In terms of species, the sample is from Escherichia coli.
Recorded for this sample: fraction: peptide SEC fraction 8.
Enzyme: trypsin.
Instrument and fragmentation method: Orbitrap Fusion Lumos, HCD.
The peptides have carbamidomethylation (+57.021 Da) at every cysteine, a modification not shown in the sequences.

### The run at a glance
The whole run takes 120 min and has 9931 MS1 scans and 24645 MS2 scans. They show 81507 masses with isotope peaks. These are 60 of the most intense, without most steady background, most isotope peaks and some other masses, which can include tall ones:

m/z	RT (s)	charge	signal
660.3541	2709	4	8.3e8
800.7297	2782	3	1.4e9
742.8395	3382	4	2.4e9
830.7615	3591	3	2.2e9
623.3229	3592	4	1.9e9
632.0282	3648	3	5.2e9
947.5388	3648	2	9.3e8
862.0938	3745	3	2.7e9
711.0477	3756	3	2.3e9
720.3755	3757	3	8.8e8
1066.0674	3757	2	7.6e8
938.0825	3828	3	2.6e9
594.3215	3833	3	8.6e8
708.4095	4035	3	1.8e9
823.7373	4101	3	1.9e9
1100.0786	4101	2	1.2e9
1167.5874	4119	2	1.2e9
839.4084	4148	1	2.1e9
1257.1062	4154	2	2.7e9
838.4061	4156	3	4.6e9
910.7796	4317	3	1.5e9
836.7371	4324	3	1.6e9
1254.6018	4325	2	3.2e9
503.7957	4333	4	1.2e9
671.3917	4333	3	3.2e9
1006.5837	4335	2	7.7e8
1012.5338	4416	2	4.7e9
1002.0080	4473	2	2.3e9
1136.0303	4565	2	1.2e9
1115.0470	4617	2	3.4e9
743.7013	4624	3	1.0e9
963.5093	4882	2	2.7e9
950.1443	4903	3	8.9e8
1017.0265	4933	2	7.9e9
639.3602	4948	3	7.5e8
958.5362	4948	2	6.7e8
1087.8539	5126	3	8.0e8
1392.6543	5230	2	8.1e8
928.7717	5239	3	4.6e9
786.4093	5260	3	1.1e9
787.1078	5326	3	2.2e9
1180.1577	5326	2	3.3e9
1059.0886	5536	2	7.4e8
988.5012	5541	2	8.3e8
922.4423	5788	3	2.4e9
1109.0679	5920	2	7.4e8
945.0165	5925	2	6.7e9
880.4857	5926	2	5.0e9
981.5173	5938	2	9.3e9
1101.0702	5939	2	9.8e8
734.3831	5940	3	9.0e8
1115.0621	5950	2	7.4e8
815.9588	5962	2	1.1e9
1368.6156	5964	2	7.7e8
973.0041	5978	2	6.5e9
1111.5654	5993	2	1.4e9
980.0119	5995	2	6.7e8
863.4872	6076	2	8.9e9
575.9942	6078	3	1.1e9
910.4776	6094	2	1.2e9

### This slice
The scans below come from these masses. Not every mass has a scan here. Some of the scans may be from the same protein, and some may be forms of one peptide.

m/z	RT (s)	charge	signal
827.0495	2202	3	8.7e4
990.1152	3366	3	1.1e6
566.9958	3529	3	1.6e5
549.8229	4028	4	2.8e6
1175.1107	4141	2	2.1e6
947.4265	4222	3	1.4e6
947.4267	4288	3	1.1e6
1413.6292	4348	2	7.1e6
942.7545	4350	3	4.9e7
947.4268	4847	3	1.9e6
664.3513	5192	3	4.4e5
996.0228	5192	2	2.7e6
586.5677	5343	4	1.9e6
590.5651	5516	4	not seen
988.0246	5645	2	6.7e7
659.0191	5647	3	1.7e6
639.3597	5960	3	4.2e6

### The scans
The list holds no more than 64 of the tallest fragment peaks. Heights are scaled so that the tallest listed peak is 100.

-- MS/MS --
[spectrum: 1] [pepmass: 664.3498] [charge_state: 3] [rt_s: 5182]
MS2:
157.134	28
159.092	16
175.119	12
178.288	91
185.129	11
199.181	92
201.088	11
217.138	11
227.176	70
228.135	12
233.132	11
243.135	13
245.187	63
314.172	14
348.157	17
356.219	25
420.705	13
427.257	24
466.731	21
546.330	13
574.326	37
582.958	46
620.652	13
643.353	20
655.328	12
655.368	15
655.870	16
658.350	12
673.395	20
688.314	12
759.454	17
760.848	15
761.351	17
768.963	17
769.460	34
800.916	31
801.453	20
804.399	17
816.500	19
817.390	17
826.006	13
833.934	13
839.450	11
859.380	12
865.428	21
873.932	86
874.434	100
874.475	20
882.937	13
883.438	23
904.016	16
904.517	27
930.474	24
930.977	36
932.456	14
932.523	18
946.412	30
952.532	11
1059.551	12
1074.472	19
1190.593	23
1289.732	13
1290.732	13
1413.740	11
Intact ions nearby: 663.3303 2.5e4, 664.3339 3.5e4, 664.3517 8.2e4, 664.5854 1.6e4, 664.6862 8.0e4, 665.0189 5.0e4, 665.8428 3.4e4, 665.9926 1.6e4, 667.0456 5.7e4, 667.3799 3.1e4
Sequence: LLEAFVQSGNKPEWM(+15.99)IL (high) or LLEAFVQSGNKPEW(+15.99)MIL (very low)
Protein: DNA-directed RNA polymerase subunit beta' (rpoC, P0A8T8)
Annotated peaks for the first candidate: [(159.09, "imm. W"), (199.18, "a2"), (201.09, "internal-EA"), (227.18, "b2"), (228.14, "internal-VQ"), (243.14, "internal-LE"), (245.19, "y2"), (314.17, "internal-LEA"), (348.16, "internal-EAF"), (356.22, "b3"), (427.26, "b4"), (546.33, "a5"), (574.33, "b5"), (658.35, "p-H2O+++"), (673.40, "b6"), (801.45, "b7"), (804.40, "y6"), (873.93, "b15++"), (874.43, "b15++ isotope"), (882.94, "y15++"), (883.44, "y15++ isotope"), (930.47, "b16++"), (930.98, "b16++ isotope"), (1059.55, "b10"), (1190.59, "y10"), (1413.74, "b13")]

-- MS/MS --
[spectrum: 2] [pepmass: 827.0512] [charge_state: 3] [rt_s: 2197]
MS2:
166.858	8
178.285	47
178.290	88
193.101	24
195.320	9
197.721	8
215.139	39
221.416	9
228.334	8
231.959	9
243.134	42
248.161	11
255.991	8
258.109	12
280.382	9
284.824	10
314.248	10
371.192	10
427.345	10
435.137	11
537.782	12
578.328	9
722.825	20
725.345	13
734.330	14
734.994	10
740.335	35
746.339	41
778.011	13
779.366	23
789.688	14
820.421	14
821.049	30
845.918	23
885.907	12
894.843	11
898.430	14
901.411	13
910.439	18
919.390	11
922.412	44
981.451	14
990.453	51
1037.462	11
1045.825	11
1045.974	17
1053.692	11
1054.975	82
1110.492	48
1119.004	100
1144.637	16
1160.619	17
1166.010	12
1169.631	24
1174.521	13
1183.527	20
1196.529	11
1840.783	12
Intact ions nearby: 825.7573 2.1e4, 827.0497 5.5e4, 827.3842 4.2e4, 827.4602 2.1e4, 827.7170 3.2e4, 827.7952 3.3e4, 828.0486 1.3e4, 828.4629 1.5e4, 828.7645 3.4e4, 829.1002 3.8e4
Sequence: LEQECEQLREELNETNSETK (very high)
Protein: DNA-directed RNA polymerase subunit beta' (rpoC, P0A8T8)
Annotated peaks: [(215.14, "a2"), (243.13, "b2"), (248.16, "y2"), (258.11, "internal-EQ"), (371.19, "b3"), (722.83, "b11++"), (725.35, "y12++"), (746.34, "y18+++"), (779.37, "b12++"), (821.05, "p-H2O+++"), (845.92, "y14++"), (910.44, "y15++"), (922.41, "y8"), (981.45, "y16-H2O++"), (990.45, "y16++"), (1045.97, "y17-H2O++"), (1054.98, "y17++"), (1110.49, "y18-NH3++"), (1119.00, "y18++"), (1174.52, "y19-H2O++"), (1183.53, "y19++")]

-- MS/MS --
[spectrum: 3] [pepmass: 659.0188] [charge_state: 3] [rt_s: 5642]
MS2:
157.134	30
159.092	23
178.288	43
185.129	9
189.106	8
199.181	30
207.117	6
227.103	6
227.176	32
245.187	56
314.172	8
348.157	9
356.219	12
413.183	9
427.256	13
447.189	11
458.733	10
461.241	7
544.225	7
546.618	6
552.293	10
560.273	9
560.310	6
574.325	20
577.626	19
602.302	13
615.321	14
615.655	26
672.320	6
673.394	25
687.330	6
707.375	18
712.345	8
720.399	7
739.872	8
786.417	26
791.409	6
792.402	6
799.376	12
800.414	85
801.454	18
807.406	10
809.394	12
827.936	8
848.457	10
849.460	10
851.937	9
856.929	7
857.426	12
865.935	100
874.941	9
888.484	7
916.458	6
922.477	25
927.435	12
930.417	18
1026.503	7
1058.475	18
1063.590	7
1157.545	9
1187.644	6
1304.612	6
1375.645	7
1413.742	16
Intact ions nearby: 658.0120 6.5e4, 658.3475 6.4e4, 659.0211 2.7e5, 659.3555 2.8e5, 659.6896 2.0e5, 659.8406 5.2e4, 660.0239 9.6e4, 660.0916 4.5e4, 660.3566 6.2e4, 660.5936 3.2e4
Relative to scan 1, the neutral mass is about 15.99 Da lighter. Recurring here: that scan's b2, b3, b4, b5, b6, b7, b13 and y2. Shifted by that mass, divided by the ion's charge: scan 1's b15++ to 865.94, b16++ to 922.48, y15++ to 874.94.
Sequence: LLEAFVQSGNKPEWMIL (very high)
Protein: DNA-directed RNA polymerase subunit beta' (rpoC, P0A8T8)
Annotated peaks: [(159.09, "imm. W"), (199.18, "a2"), (227.10, "internal-PE"), (227.18, "b2"), (245.19, "y2"), (314.17, "internal-LEA"), (348.16, "internal-EAF"), (356.22, "b3"), (413.18, "internal-PEW"), (427.26, "b4"), (461.24, "internal-LEAF"), (544.23, "internal-PEWM"), (574.33, "b5"), (673.39, "b6"), (707.38, "b13++"), (791.41, "b14-H2O++"), (800.41, "b14++"), (801.45, "b7"), (856.93, "b15-H2O++"), (857.43, "b15-NH3++"), (865.94, "b15++"), (874.94, "y15++"), (888.48, "b8"), (922.48, "b16++"), (1187.64, "b11"), (1413.74, "b13")]

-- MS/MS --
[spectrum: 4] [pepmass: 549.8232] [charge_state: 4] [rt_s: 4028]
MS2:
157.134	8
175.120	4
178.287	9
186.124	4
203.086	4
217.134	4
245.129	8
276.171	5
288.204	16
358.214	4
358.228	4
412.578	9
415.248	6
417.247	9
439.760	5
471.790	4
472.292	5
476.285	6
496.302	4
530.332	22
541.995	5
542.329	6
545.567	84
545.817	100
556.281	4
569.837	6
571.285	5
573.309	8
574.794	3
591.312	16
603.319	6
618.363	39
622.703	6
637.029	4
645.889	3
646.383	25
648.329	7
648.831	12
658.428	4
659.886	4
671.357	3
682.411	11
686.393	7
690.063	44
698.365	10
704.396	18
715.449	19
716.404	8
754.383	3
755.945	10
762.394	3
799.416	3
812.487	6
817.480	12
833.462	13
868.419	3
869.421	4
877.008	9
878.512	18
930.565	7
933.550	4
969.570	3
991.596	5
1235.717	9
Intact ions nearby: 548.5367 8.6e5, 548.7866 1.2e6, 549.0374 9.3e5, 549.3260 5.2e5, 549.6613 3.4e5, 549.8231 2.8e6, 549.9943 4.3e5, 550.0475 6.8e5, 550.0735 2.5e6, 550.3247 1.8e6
Sequence: KMALELFKPFIYGKLELR (very high)
Protein: DNA-directed RNA polymerase subunit beta' (rpoC, P0A8T8)
Annotated peaks: [(175.12, "y1"), (186.12, "internal-GK"), (203.09, "internal-MA"), (217.13, "internal-PF-CO"), (245.13, "internal-PF"), (276.17, "internal-FK"), (288.20, "y2"), (358.21, "internal-PFI"), (358.23, "y6++"), (412.58, "y10+++"), (417.25, "y3"), (439.76, "y7++"), (496.30, "y8++"), (530.33, "y4"), (542.00, "y13+++"), (542.33, "y13+++ isotope"), (545.57, "p-NH3++++"), (545.82, "p-NH3++++ isotope"), (556.28, "b5-NH3"), (569.84, "y9++"), (573.31, "b5"), (618.36, "y10++"), (622.70, "y15+++"), (637.03, "b16+++"), (646.38, "y16+++"), (658.43, "y5"), (659.89, "b11++"), (682.41, "y11++"), (686.39, "b6"), (690.06, "y17+++"), (715.45, "y6"), (755.95, "y12++"), (812.49, "y13++"), (833.46, "b7"), (877.01, "y14++"), (878.51, "y7"), (933.55, "y15++"), (991.60, "y8"), (1235.72, "y10")]

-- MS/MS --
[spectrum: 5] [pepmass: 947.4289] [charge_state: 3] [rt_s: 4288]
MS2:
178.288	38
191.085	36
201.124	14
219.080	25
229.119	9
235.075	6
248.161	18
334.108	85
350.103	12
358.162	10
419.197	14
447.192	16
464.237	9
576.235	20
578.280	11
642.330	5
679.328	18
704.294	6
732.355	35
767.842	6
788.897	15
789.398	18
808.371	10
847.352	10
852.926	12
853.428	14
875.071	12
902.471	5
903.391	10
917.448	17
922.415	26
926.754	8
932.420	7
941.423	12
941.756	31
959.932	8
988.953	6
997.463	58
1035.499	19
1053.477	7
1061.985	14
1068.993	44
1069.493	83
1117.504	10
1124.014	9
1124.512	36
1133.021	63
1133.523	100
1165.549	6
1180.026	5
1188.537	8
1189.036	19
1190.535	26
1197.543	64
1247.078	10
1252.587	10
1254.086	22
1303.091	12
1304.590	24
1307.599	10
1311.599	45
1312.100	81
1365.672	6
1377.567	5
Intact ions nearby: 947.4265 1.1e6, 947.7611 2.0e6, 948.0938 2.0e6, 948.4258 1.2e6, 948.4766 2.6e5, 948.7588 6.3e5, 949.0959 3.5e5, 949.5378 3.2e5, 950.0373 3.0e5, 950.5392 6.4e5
Sequence: SMDLEQE(+14.02)CEQLRE(+14.02)ELNETNSETK (low) or SMDLEQE(+14.02)CEQLREE(+14.02)LNETNSETK (low) or SMDLEQE(+14.02)CEQLR(+14.02)EELNETNSETK (very low)
Protein: DNA-directed RNA polymerase subunit beta' (rpoC, P0A8T8)
Annotated peaks for the first candidate: [(191.09, "a2"), (201.12, "internal-DL-CO"), (219.08, "b2"), (229.12, "internal-DL"), (248.16, "y2"), (334.11, "b3"), (358.16, "internal-DLE"), (419.20, "a4"), (447.19, "b4"), (464.24, "y4"), (576.24, "b5"), (578.28, "y5"), (679.33, "y6"), (704.29, "b6"), (732.36, "y12++"), (788.90, "y13++"), (789.40, "y13++ isotope"), (808.37, "y7"), (847.35, "b7"), (852.93, "y14++"), (853.43, "y14++ isotope"), (903.39, "b14++"), (917.45, "y15++"), (922.42, "y8"), (941.42, "p-H2O+++"), (941.76, "p-NH3+++"), (959.93, "b15++"), (988.95, "y16-NH3++"), (997.46, "y16++"), (1035.50, "y9"), (1068.99, "y17++"), (1069.49, "y17++ isotope"), (1124.01, "y18-H2O++"), (1124.51, "y18-NH3++"), (1133.02, "y18++"), (1133.52, "y18++ isotope"), (1180.03, "b19-H2O++"), (1188.54, "y19-H2O++"), (1189.04, "y19-H2O++ isotope"), (1197.54, "y19++"), (1254.09, "y20++"), (1303.09, "y21-NH3++"), (1307.60, "y11"), (1311.60, "y21++"), (1312.10, "y21++ isotope"), (1377.57, "b11")]

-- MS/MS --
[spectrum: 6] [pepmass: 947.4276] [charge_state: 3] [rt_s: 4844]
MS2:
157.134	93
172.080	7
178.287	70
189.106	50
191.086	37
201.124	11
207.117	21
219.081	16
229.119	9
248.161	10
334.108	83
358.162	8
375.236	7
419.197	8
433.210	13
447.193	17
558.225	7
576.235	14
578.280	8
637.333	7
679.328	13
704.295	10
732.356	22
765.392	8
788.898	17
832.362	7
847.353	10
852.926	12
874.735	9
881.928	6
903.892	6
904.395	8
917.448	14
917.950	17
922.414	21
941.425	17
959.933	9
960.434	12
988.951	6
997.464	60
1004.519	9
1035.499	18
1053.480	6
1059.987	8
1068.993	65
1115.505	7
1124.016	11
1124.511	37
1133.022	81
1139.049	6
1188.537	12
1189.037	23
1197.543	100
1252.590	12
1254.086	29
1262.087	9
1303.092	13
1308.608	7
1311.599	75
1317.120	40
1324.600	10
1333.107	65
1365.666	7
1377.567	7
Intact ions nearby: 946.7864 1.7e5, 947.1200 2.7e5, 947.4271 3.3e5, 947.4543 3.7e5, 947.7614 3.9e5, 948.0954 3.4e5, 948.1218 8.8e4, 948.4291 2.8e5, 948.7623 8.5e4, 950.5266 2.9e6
Sequence: SMDLEQE(+14.02)CEQLREE(+14.02)LNETNSETK (very low) or SMDLEQE(+14.02)CEQLRE(+14.02)ELNETNSETK (very low) or SMDLEQE(+14.02)CEQLR(+14.02)EELNETNSETK (very low)
Protein: DNA-directed RNA polymerase subunit beta' (rpoC, P0A8T8)
Annotated peaks for the first candidate: [(189.11, "y3++"), (191.09, "a2"), (201.12, "internal-DL-CO"), (219.08, "b2"), (229.12, "internal-DL"), (248.16, "y2"), (334.11, "b3"), (358.16, "internal-DLE"), (419.20, "a4"), (447.19, "b4"), (558.23, "b5-H2O"), (576.24, "b5"), (578.28, "y5"), (679.33, "y6"), (704.30, "b6"), (732.36, "y12++"), (788.90, "y13++"), (847.35, "b7"), (852.93, "y14++"), (874.74, "y21+++"), (904.40, "y8-H2O"), (917.45, "y15++"), (917.95, "y15++ isotope"), (922.41, "y8"), (941.43, "p-H2O+++"), (959.93, "b15++"), (960.43, "b15++ isotope"), (988.95, "y16-NH3++"), (997.46, "y16++"), (1035.50, "y9"), (1059.99, "y17-H2O++"), (1068.99, "y17++"), (1124.02, "y18-H2O++"), (1124.51, "y18-NH3++"), (1133.02, "y18++"), (1188.54, "y19-H2O++"), (1189.04, "y19-H2O++ isotope"), (1197.54, "y19++"), (1254.09, "y20++"), (1303.09, "y21-NH3++"), (1311.60, "y21++"), (1377.57, "b11")]

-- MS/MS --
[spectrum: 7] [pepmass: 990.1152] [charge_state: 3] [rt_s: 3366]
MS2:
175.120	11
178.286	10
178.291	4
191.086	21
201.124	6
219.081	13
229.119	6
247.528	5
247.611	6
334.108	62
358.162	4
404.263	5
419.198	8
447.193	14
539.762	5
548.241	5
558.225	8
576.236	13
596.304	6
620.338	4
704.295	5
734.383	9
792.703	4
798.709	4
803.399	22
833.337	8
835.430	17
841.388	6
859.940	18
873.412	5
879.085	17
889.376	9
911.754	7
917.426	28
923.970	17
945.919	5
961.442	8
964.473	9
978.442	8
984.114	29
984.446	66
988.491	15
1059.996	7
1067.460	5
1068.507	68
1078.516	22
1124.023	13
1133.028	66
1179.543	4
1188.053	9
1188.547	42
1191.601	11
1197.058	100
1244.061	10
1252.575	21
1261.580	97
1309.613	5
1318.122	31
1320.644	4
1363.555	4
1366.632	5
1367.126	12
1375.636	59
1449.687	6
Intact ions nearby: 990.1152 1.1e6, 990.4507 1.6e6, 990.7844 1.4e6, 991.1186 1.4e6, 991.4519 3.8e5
Sequence: SMDLEQECEQLREELNETNSETKR (very high)
Protein: DNA-directed RNA polymerase subunit beta' (rpoC, P0A8T8)
Annotated peaks: [(175.12, "y1"), (191.09, "a2"), (201.12, "internal-DL-CO"), (219.08, "b2"), (229.12, "internal-DL"), (334.11, "b3"), (358.16, "internal-DLE"), (404.26, "y3"), (419.20, "a4"), (447.19, "b4"), (539.76, "y9++"), (548.24, "a5"), (558.23, "b5-H2O"), (576.24, "b5"), (596.30, "y10++"), (620.34, "y5"), (704.30, "b6"), (734.38, "y6"), (803.40, "y13++"), (833.34, "b7"), (835.43, "y7"), (859.94, "y14++"), (879.09, "y21+++"), (889.38, "b14++"), (917.43, "y22+++"), (923.97, "y15++"), (945.92, "b15++"), (964.47, "y8"), (984.11, "p-H2O+++"), (984.45, "p-NH3+++"), (988.49, "y16++"), (1060.00, "y17-NH3++"), (1067.46, "b17++"), (1068.51, "y17++"), (1078.52, "y9"), (1124.02, "y18-H2O++"), (1133.03, "y18++"), (1188.05, "y19-H2O++"), (1188.55, "y19-NH3++"), (1191.60, "y10"), (1197.06, "y19++"), (1252.58, "y20-H2O++"), (1261.58, "y20++"), (1309.61, "y21-NH3++"), (1318.12, "y21++"), (1320.64, "y11"), (1363.56, "b11"), (1366.63, "y22-H2O++"), (1367.13, "y22-NH3++"), (1375.64, "y22++"), (1449.69, "y12")]

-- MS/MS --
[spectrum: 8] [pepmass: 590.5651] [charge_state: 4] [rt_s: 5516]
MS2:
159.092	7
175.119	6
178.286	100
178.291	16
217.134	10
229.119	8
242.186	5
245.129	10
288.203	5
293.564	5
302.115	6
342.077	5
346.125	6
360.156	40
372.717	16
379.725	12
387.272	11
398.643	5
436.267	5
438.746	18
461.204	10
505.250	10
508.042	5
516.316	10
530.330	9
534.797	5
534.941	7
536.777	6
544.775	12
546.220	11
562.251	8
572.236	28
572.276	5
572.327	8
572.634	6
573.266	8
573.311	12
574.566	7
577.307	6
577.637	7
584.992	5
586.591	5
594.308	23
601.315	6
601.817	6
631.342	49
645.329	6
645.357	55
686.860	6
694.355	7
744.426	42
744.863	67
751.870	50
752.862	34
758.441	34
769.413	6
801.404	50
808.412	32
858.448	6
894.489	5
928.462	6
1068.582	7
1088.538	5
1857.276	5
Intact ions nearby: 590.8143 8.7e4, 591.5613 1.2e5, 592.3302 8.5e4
Sequence: unidentified

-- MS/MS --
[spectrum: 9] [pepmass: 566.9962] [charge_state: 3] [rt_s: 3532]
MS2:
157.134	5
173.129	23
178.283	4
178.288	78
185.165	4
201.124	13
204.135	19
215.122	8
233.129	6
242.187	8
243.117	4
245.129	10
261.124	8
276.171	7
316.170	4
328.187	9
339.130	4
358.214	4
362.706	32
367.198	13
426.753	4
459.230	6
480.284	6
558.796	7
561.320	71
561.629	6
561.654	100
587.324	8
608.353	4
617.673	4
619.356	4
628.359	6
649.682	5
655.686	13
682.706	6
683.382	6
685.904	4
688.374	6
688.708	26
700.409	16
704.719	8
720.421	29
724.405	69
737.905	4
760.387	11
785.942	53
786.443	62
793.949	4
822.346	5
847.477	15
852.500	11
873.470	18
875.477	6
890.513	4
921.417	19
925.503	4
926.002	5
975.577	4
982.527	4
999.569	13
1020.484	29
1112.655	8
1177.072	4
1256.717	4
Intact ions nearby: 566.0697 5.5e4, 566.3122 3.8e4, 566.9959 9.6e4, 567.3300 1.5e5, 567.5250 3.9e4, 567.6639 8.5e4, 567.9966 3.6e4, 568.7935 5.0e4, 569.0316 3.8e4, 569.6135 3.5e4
Sequence: KMALE(+14.02)LFKPFIYGK (high)
Protein: DNA-directed RNA polymerase subunit beta' (rpoC, P0A8T8)
Annotated peaks: [(204.14, "y2"), (243.12, "b2-NH3"), (245.13, "internal-PF"), (276.17, "internal-FK"), (316.17, "internal-MAL"), (328.19, "internal-ALE(+14.02)"), (358.21, "internal-PFI"), (362.71, "y6++"), (367.20, "y3"), (426.75, "y7++"), (459.23, "internal-MALE(+14.02)"), (480.28, "y4"), (561.32, "p-NH3+++"), (561.65, "p-NH3+++ isotope"), (587.32, "b5"), (619.36, "y10-H2O++"), (628.36, "y10++"), (683.38, "b6-NH3"), (700.41, "b6"), (720.42, "y12++"), (724.41, "y6"), (785.94, "y13++"), (786.44, "y13++ isotope"), (847.48, "b7"), (852.50, "y7"), (975.58, "b8"), (999.57, "y8"), (1112.66, "y9")]

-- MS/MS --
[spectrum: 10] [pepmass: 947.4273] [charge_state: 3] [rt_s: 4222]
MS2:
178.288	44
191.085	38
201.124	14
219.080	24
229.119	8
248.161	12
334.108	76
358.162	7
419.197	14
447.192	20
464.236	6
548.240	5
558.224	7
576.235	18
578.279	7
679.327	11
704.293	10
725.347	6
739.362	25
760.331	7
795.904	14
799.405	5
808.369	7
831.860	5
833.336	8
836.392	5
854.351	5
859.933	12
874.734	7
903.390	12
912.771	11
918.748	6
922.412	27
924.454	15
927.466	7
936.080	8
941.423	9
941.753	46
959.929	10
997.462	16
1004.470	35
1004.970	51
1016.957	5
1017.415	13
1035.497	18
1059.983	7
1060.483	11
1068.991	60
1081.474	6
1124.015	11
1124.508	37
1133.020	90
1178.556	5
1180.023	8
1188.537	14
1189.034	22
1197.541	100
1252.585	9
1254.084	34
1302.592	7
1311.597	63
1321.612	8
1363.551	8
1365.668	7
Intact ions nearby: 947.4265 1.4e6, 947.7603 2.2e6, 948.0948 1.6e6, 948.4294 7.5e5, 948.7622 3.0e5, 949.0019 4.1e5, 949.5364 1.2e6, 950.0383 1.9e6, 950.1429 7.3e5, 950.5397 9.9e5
Compared with scan 7, the neutral mass is about 128.06 Da lighter. Shared peaks include that scan's b2, b3, b4, b5, b6, b7 and b11. Moved by the same mass, divided by the ion's charge: scan 7's y12 to 1321.61 (y11 here), y13++ to 739.36 (y12++ here), y14++ to 795.90 (y13++ here), y15++ to 859.93 (y14++ here), y16++ to 924.45 (y15++ here).
Sequence: SMDLEQECEQLRE(+14.02)E(+14.02)LNETNSETK (high) or SMDLEQECEQLR(+14.02)EE(+14.02)LNETNSETK (very low)
Protein: DNA-directed RNA polymerase subunit beta' (rpoC, P0A8T8)
Annotated peaks for the first candidate: [(191.09, "a2"), (201.12, "internal-DL-CO"), (219.08, "b2"), (229.12, "internal-DL"), (248.16, "y2"), (334.11, "b3"), (358.16, "internal-DLE"), (419.20, "a4"), (447.19, "b4"), (464.24, "y4"), (548.24, "a5"), (558.22, "b5-H2O"), (576.24, "b5"), (578.28, "y5"), (679.33, "y6"), (704.29, "b6"), (739.36, "y12++"), (760.33, "b12++"), (795.90, "y13++"), (808.37, "y7"), (831.86, "b13++"), (833.34, "b7"), (836.39, "y20+++"), (859.93, "y14++"), (874.73, "y21+++"), (903.39, "b14++"), (922.41, "y8"), (924.45, "y15++"), (941.42, "p-H2O+++"), (941.75, "p-NH3+++"), (959.93, "b15++"), (1004.47, "y16++"), (1004.97, "y16++ isotope"), (1016.96, "b16++"), (1035.50, "y9"), (1059.98, "y17-H2O++"), (1060.48, "y17-NH3++"), (1068.99, "y17++"), (1081.47, "b17++"), (1124.02, "y18-H2O++"), (1124.51, "y18-NH3++"), (1133.02, "y18++"), (1178.56, "y10"), (1180.02, "b19-H2O++"), (1188.54, "y19-H2O++"), (1189.03, "y19-H2O++ isotope"), (1197.54, "y19++"), (1254.08, "y20++"), (1302.59, "y21-H2O++"), (1311.60, "y21++"), (1321.61, "y11"), (1363.55, "b11")]

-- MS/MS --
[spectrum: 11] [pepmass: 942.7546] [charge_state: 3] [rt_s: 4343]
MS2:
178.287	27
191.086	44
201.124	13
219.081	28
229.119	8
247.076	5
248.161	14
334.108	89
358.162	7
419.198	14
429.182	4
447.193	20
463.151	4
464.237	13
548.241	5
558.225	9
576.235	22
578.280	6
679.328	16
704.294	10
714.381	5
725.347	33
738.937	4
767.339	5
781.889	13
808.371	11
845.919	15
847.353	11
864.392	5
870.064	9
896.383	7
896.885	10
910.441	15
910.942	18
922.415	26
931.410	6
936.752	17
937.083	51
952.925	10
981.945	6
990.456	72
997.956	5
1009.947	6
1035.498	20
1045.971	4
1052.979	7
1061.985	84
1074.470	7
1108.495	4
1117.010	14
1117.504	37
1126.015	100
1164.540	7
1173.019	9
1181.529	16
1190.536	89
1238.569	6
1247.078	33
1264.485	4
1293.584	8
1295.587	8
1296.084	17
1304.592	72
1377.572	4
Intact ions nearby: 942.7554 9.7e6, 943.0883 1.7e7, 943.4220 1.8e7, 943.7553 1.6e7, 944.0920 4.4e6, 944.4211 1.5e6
Relative to scan 10, this peptide measures about 14.02 Da lighter. Shared peaks include that scan's b6, y2, y4, y5, y6, y7, y8 and y9. Shifted by that mass, divided by the ion's charge: that scan's b14++ to 896.38, b15++ to 952.93, b16++ to 1009.95, b17++ to 1074.47, y10 to 1164.54.
Sequence: SMDLEQE(+14.02)CEQLREELNETNSETK (high)
Protein: DNA-directed RNA polymerase subunit beta' (rpoC, P0A8T8)
Annotated peaks: [(191.09, "a2"), (201.12, "internal-DL-CO"), (219.08, "b2"), (229.12, "internal-DL"), (247.08, "internal-MD"), (248.16, "y2"), (334.11, "b3"), (358.16, "internal-DLE"), (419.20, "a4"), (429.18, "b4-H2O"), (447.19, "b4"), (464.24, "y4"), (548.24, "a5"), (558.23, "b5-H2O"), (576.24, "b5"), (578.28, "y5"), (679.33, "y6"), (704.29, "b6"), (725.35, "y12++"), (767.34, "b12++"), (781.89, "y13++"), (808.37, "y7"), (845.92, "y14++"), (847.35, "b7"), (870.06, "y21+++"), (896.38, "b14++"), (896.89, "b14++ isotope"), (910.44, "y15++"), (910.94, "y15++ isotope"), (922.42, "y8"), (936.75, "p-H2O+++"), (937.08, "p-NH3+++"), (952.93, "b15++"), (981.95, "y16-NH3++"), (990.46, "y16++"), (1009.95, "b16++"), (1035.50, "y9"), (1052.98, "y17-H2O++"), (1061.99, "y17++"), (1074.47, "b17++"), (1117.01, "y18-H2O++"), (1117.50, "y18-NH3++"), (1126.02, "y18++"), (1164.54, "y10"), (1173.02, "b19-H2O++"), (1181.53, "y19-H2O++"), (1190.54, "y19++"), (1238.57, "y20-NH3++"), (1247.08, "y20++"), (1264.49, "b10"), (1293.58, "y11"), (1295.59, "y21-H2O++"), (1296.08, "y21-NH3++"), (1304.59, "y21++"), (1377.57, "b11")]

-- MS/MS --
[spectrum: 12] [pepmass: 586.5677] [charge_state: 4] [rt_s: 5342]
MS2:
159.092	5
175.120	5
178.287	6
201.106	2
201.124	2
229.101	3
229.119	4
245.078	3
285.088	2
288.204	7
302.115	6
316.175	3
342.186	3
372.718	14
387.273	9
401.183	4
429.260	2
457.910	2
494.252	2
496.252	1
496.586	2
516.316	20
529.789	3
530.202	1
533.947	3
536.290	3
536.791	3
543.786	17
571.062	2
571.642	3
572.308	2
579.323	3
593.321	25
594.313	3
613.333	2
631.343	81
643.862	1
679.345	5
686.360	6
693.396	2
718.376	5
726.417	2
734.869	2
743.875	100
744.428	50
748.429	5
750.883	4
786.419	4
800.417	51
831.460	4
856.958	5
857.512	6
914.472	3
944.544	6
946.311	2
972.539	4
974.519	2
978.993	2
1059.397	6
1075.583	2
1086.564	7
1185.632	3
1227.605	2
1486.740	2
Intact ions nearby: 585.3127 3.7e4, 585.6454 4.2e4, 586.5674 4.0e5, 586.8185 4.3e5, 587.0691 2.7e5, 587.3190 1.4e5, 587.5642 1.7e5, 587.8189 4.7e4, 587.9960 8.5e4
Sequence: KMVE(+14.02)REEAVVWDILDEVIR (very low) or KMVERE(+14.02)EAVVWDILDEVIR (very low) or KMVEREE(+14.02)AVVWDILDEVIR (very low) or KMVER(+14.02)EEAVVWDILDEVIR (very low)
Protein: DNA-directed RNA polymerase subunit beta' (rpoC, P0A8T8)
Annotated peaks for the first candidate: [(159.09, "imm. W"), (175.12, "y1"), (201.12, "internal-DI-CO"), (229.12, "internal-DI"), (245.08, "internal-DE"), (288.20, "y2"), (302.12, "internal-WD"), (316.18, "y5++"), (342.19, "b3-NH3"), (372.72, "y6++"), (387.27, "y3"), (401.18, "internal-VWD"), (429.26, "y7++"), (457.91, "b11+++"), (494.25, "b8++"), (496.25, "b12+++"), (496.59, "b12+++ isotope"), (516.32, "y4"), (533.95, "b13+++"), (543.79, "b9++"), (571.64, "b14+++"), (593.32, "b10++"), (613.33, "y5-H2O"), (631.34, "y5"), (686.36, "b11++"), (726.42, "y6-H2O"), (734.87, "b12-H2O++"), (743.88, "b12++"), (744.43, "y6"), (800.42, "b13++"), (856.96, "b14++"), (857.51, "y7"), (914.47, "b15++"), (972.54, "y8"), (978.99, "b16++"), (1086.56, "b9"), (1185.63, "b10"), (1486.74, "b12")]

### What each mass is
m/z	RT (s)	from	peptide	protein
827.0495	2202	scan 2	LEQECEQLREELNETNSETK	rpoC
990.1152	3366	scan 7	SMDLEQECEQLREELNETNSETKR	rpoC
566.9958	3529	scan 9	KMALE(+14.02)LFKPFIYGK	rpoC
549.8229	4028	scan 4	KMALELFKPFIYGKLELR	rpoC
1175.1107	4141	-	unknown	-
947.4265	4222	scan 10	SMDLEQECEQLRE(+14.02)E(+14.02)LNETNSETK (site uncertain)	rpoC
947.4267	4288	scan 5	SMDLEQE(+14.02)CEQLRE(+14.02)ELNETNSETK (site uncertain)	rpoC
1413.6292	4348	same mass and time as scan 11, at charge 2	SMDLEQE(+14.02)CEQLREELNETNSETK	rpoC
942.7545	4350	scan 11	SMDLEQE(+14.02)CEQLREELNETNSETK	rpoC
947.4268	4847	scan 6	SMDLEQE(+14.02)CEQLREE(+14.02)LNETNSETK (site uncertain)	rpoC
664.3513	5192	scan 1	LLEAFVQSGNKPEWM(+15.99)IL (site uncertain)	rpoC
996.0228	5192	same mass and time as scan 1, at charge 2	LLEAFVQSGNKPEWM(+15.99)IL (site uncertain)	rpoC
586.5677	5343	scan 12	KMVE(+14.02)REEAVVWDILDEVIR (site uncertain)	rpoC
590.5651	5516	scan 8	unknown	-
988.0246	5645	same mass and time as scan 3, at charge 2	LLEAFVQSGNKPEWMIL	rpoC
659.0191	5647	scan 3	LLEAFVQSGNKPEWMIL	rpoC
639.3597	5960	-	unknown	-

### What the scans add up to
- Scans 1, 2, 3, 4, 5, 6, 7, 9, 10, 11 and 12: 7 peptides of DNA-directed RNA polymerase subunit beta' (rpoC, P0A8T8). These scans cover residues 191-214, 223-239, 371-388 and 399-417 of its 1407 residues.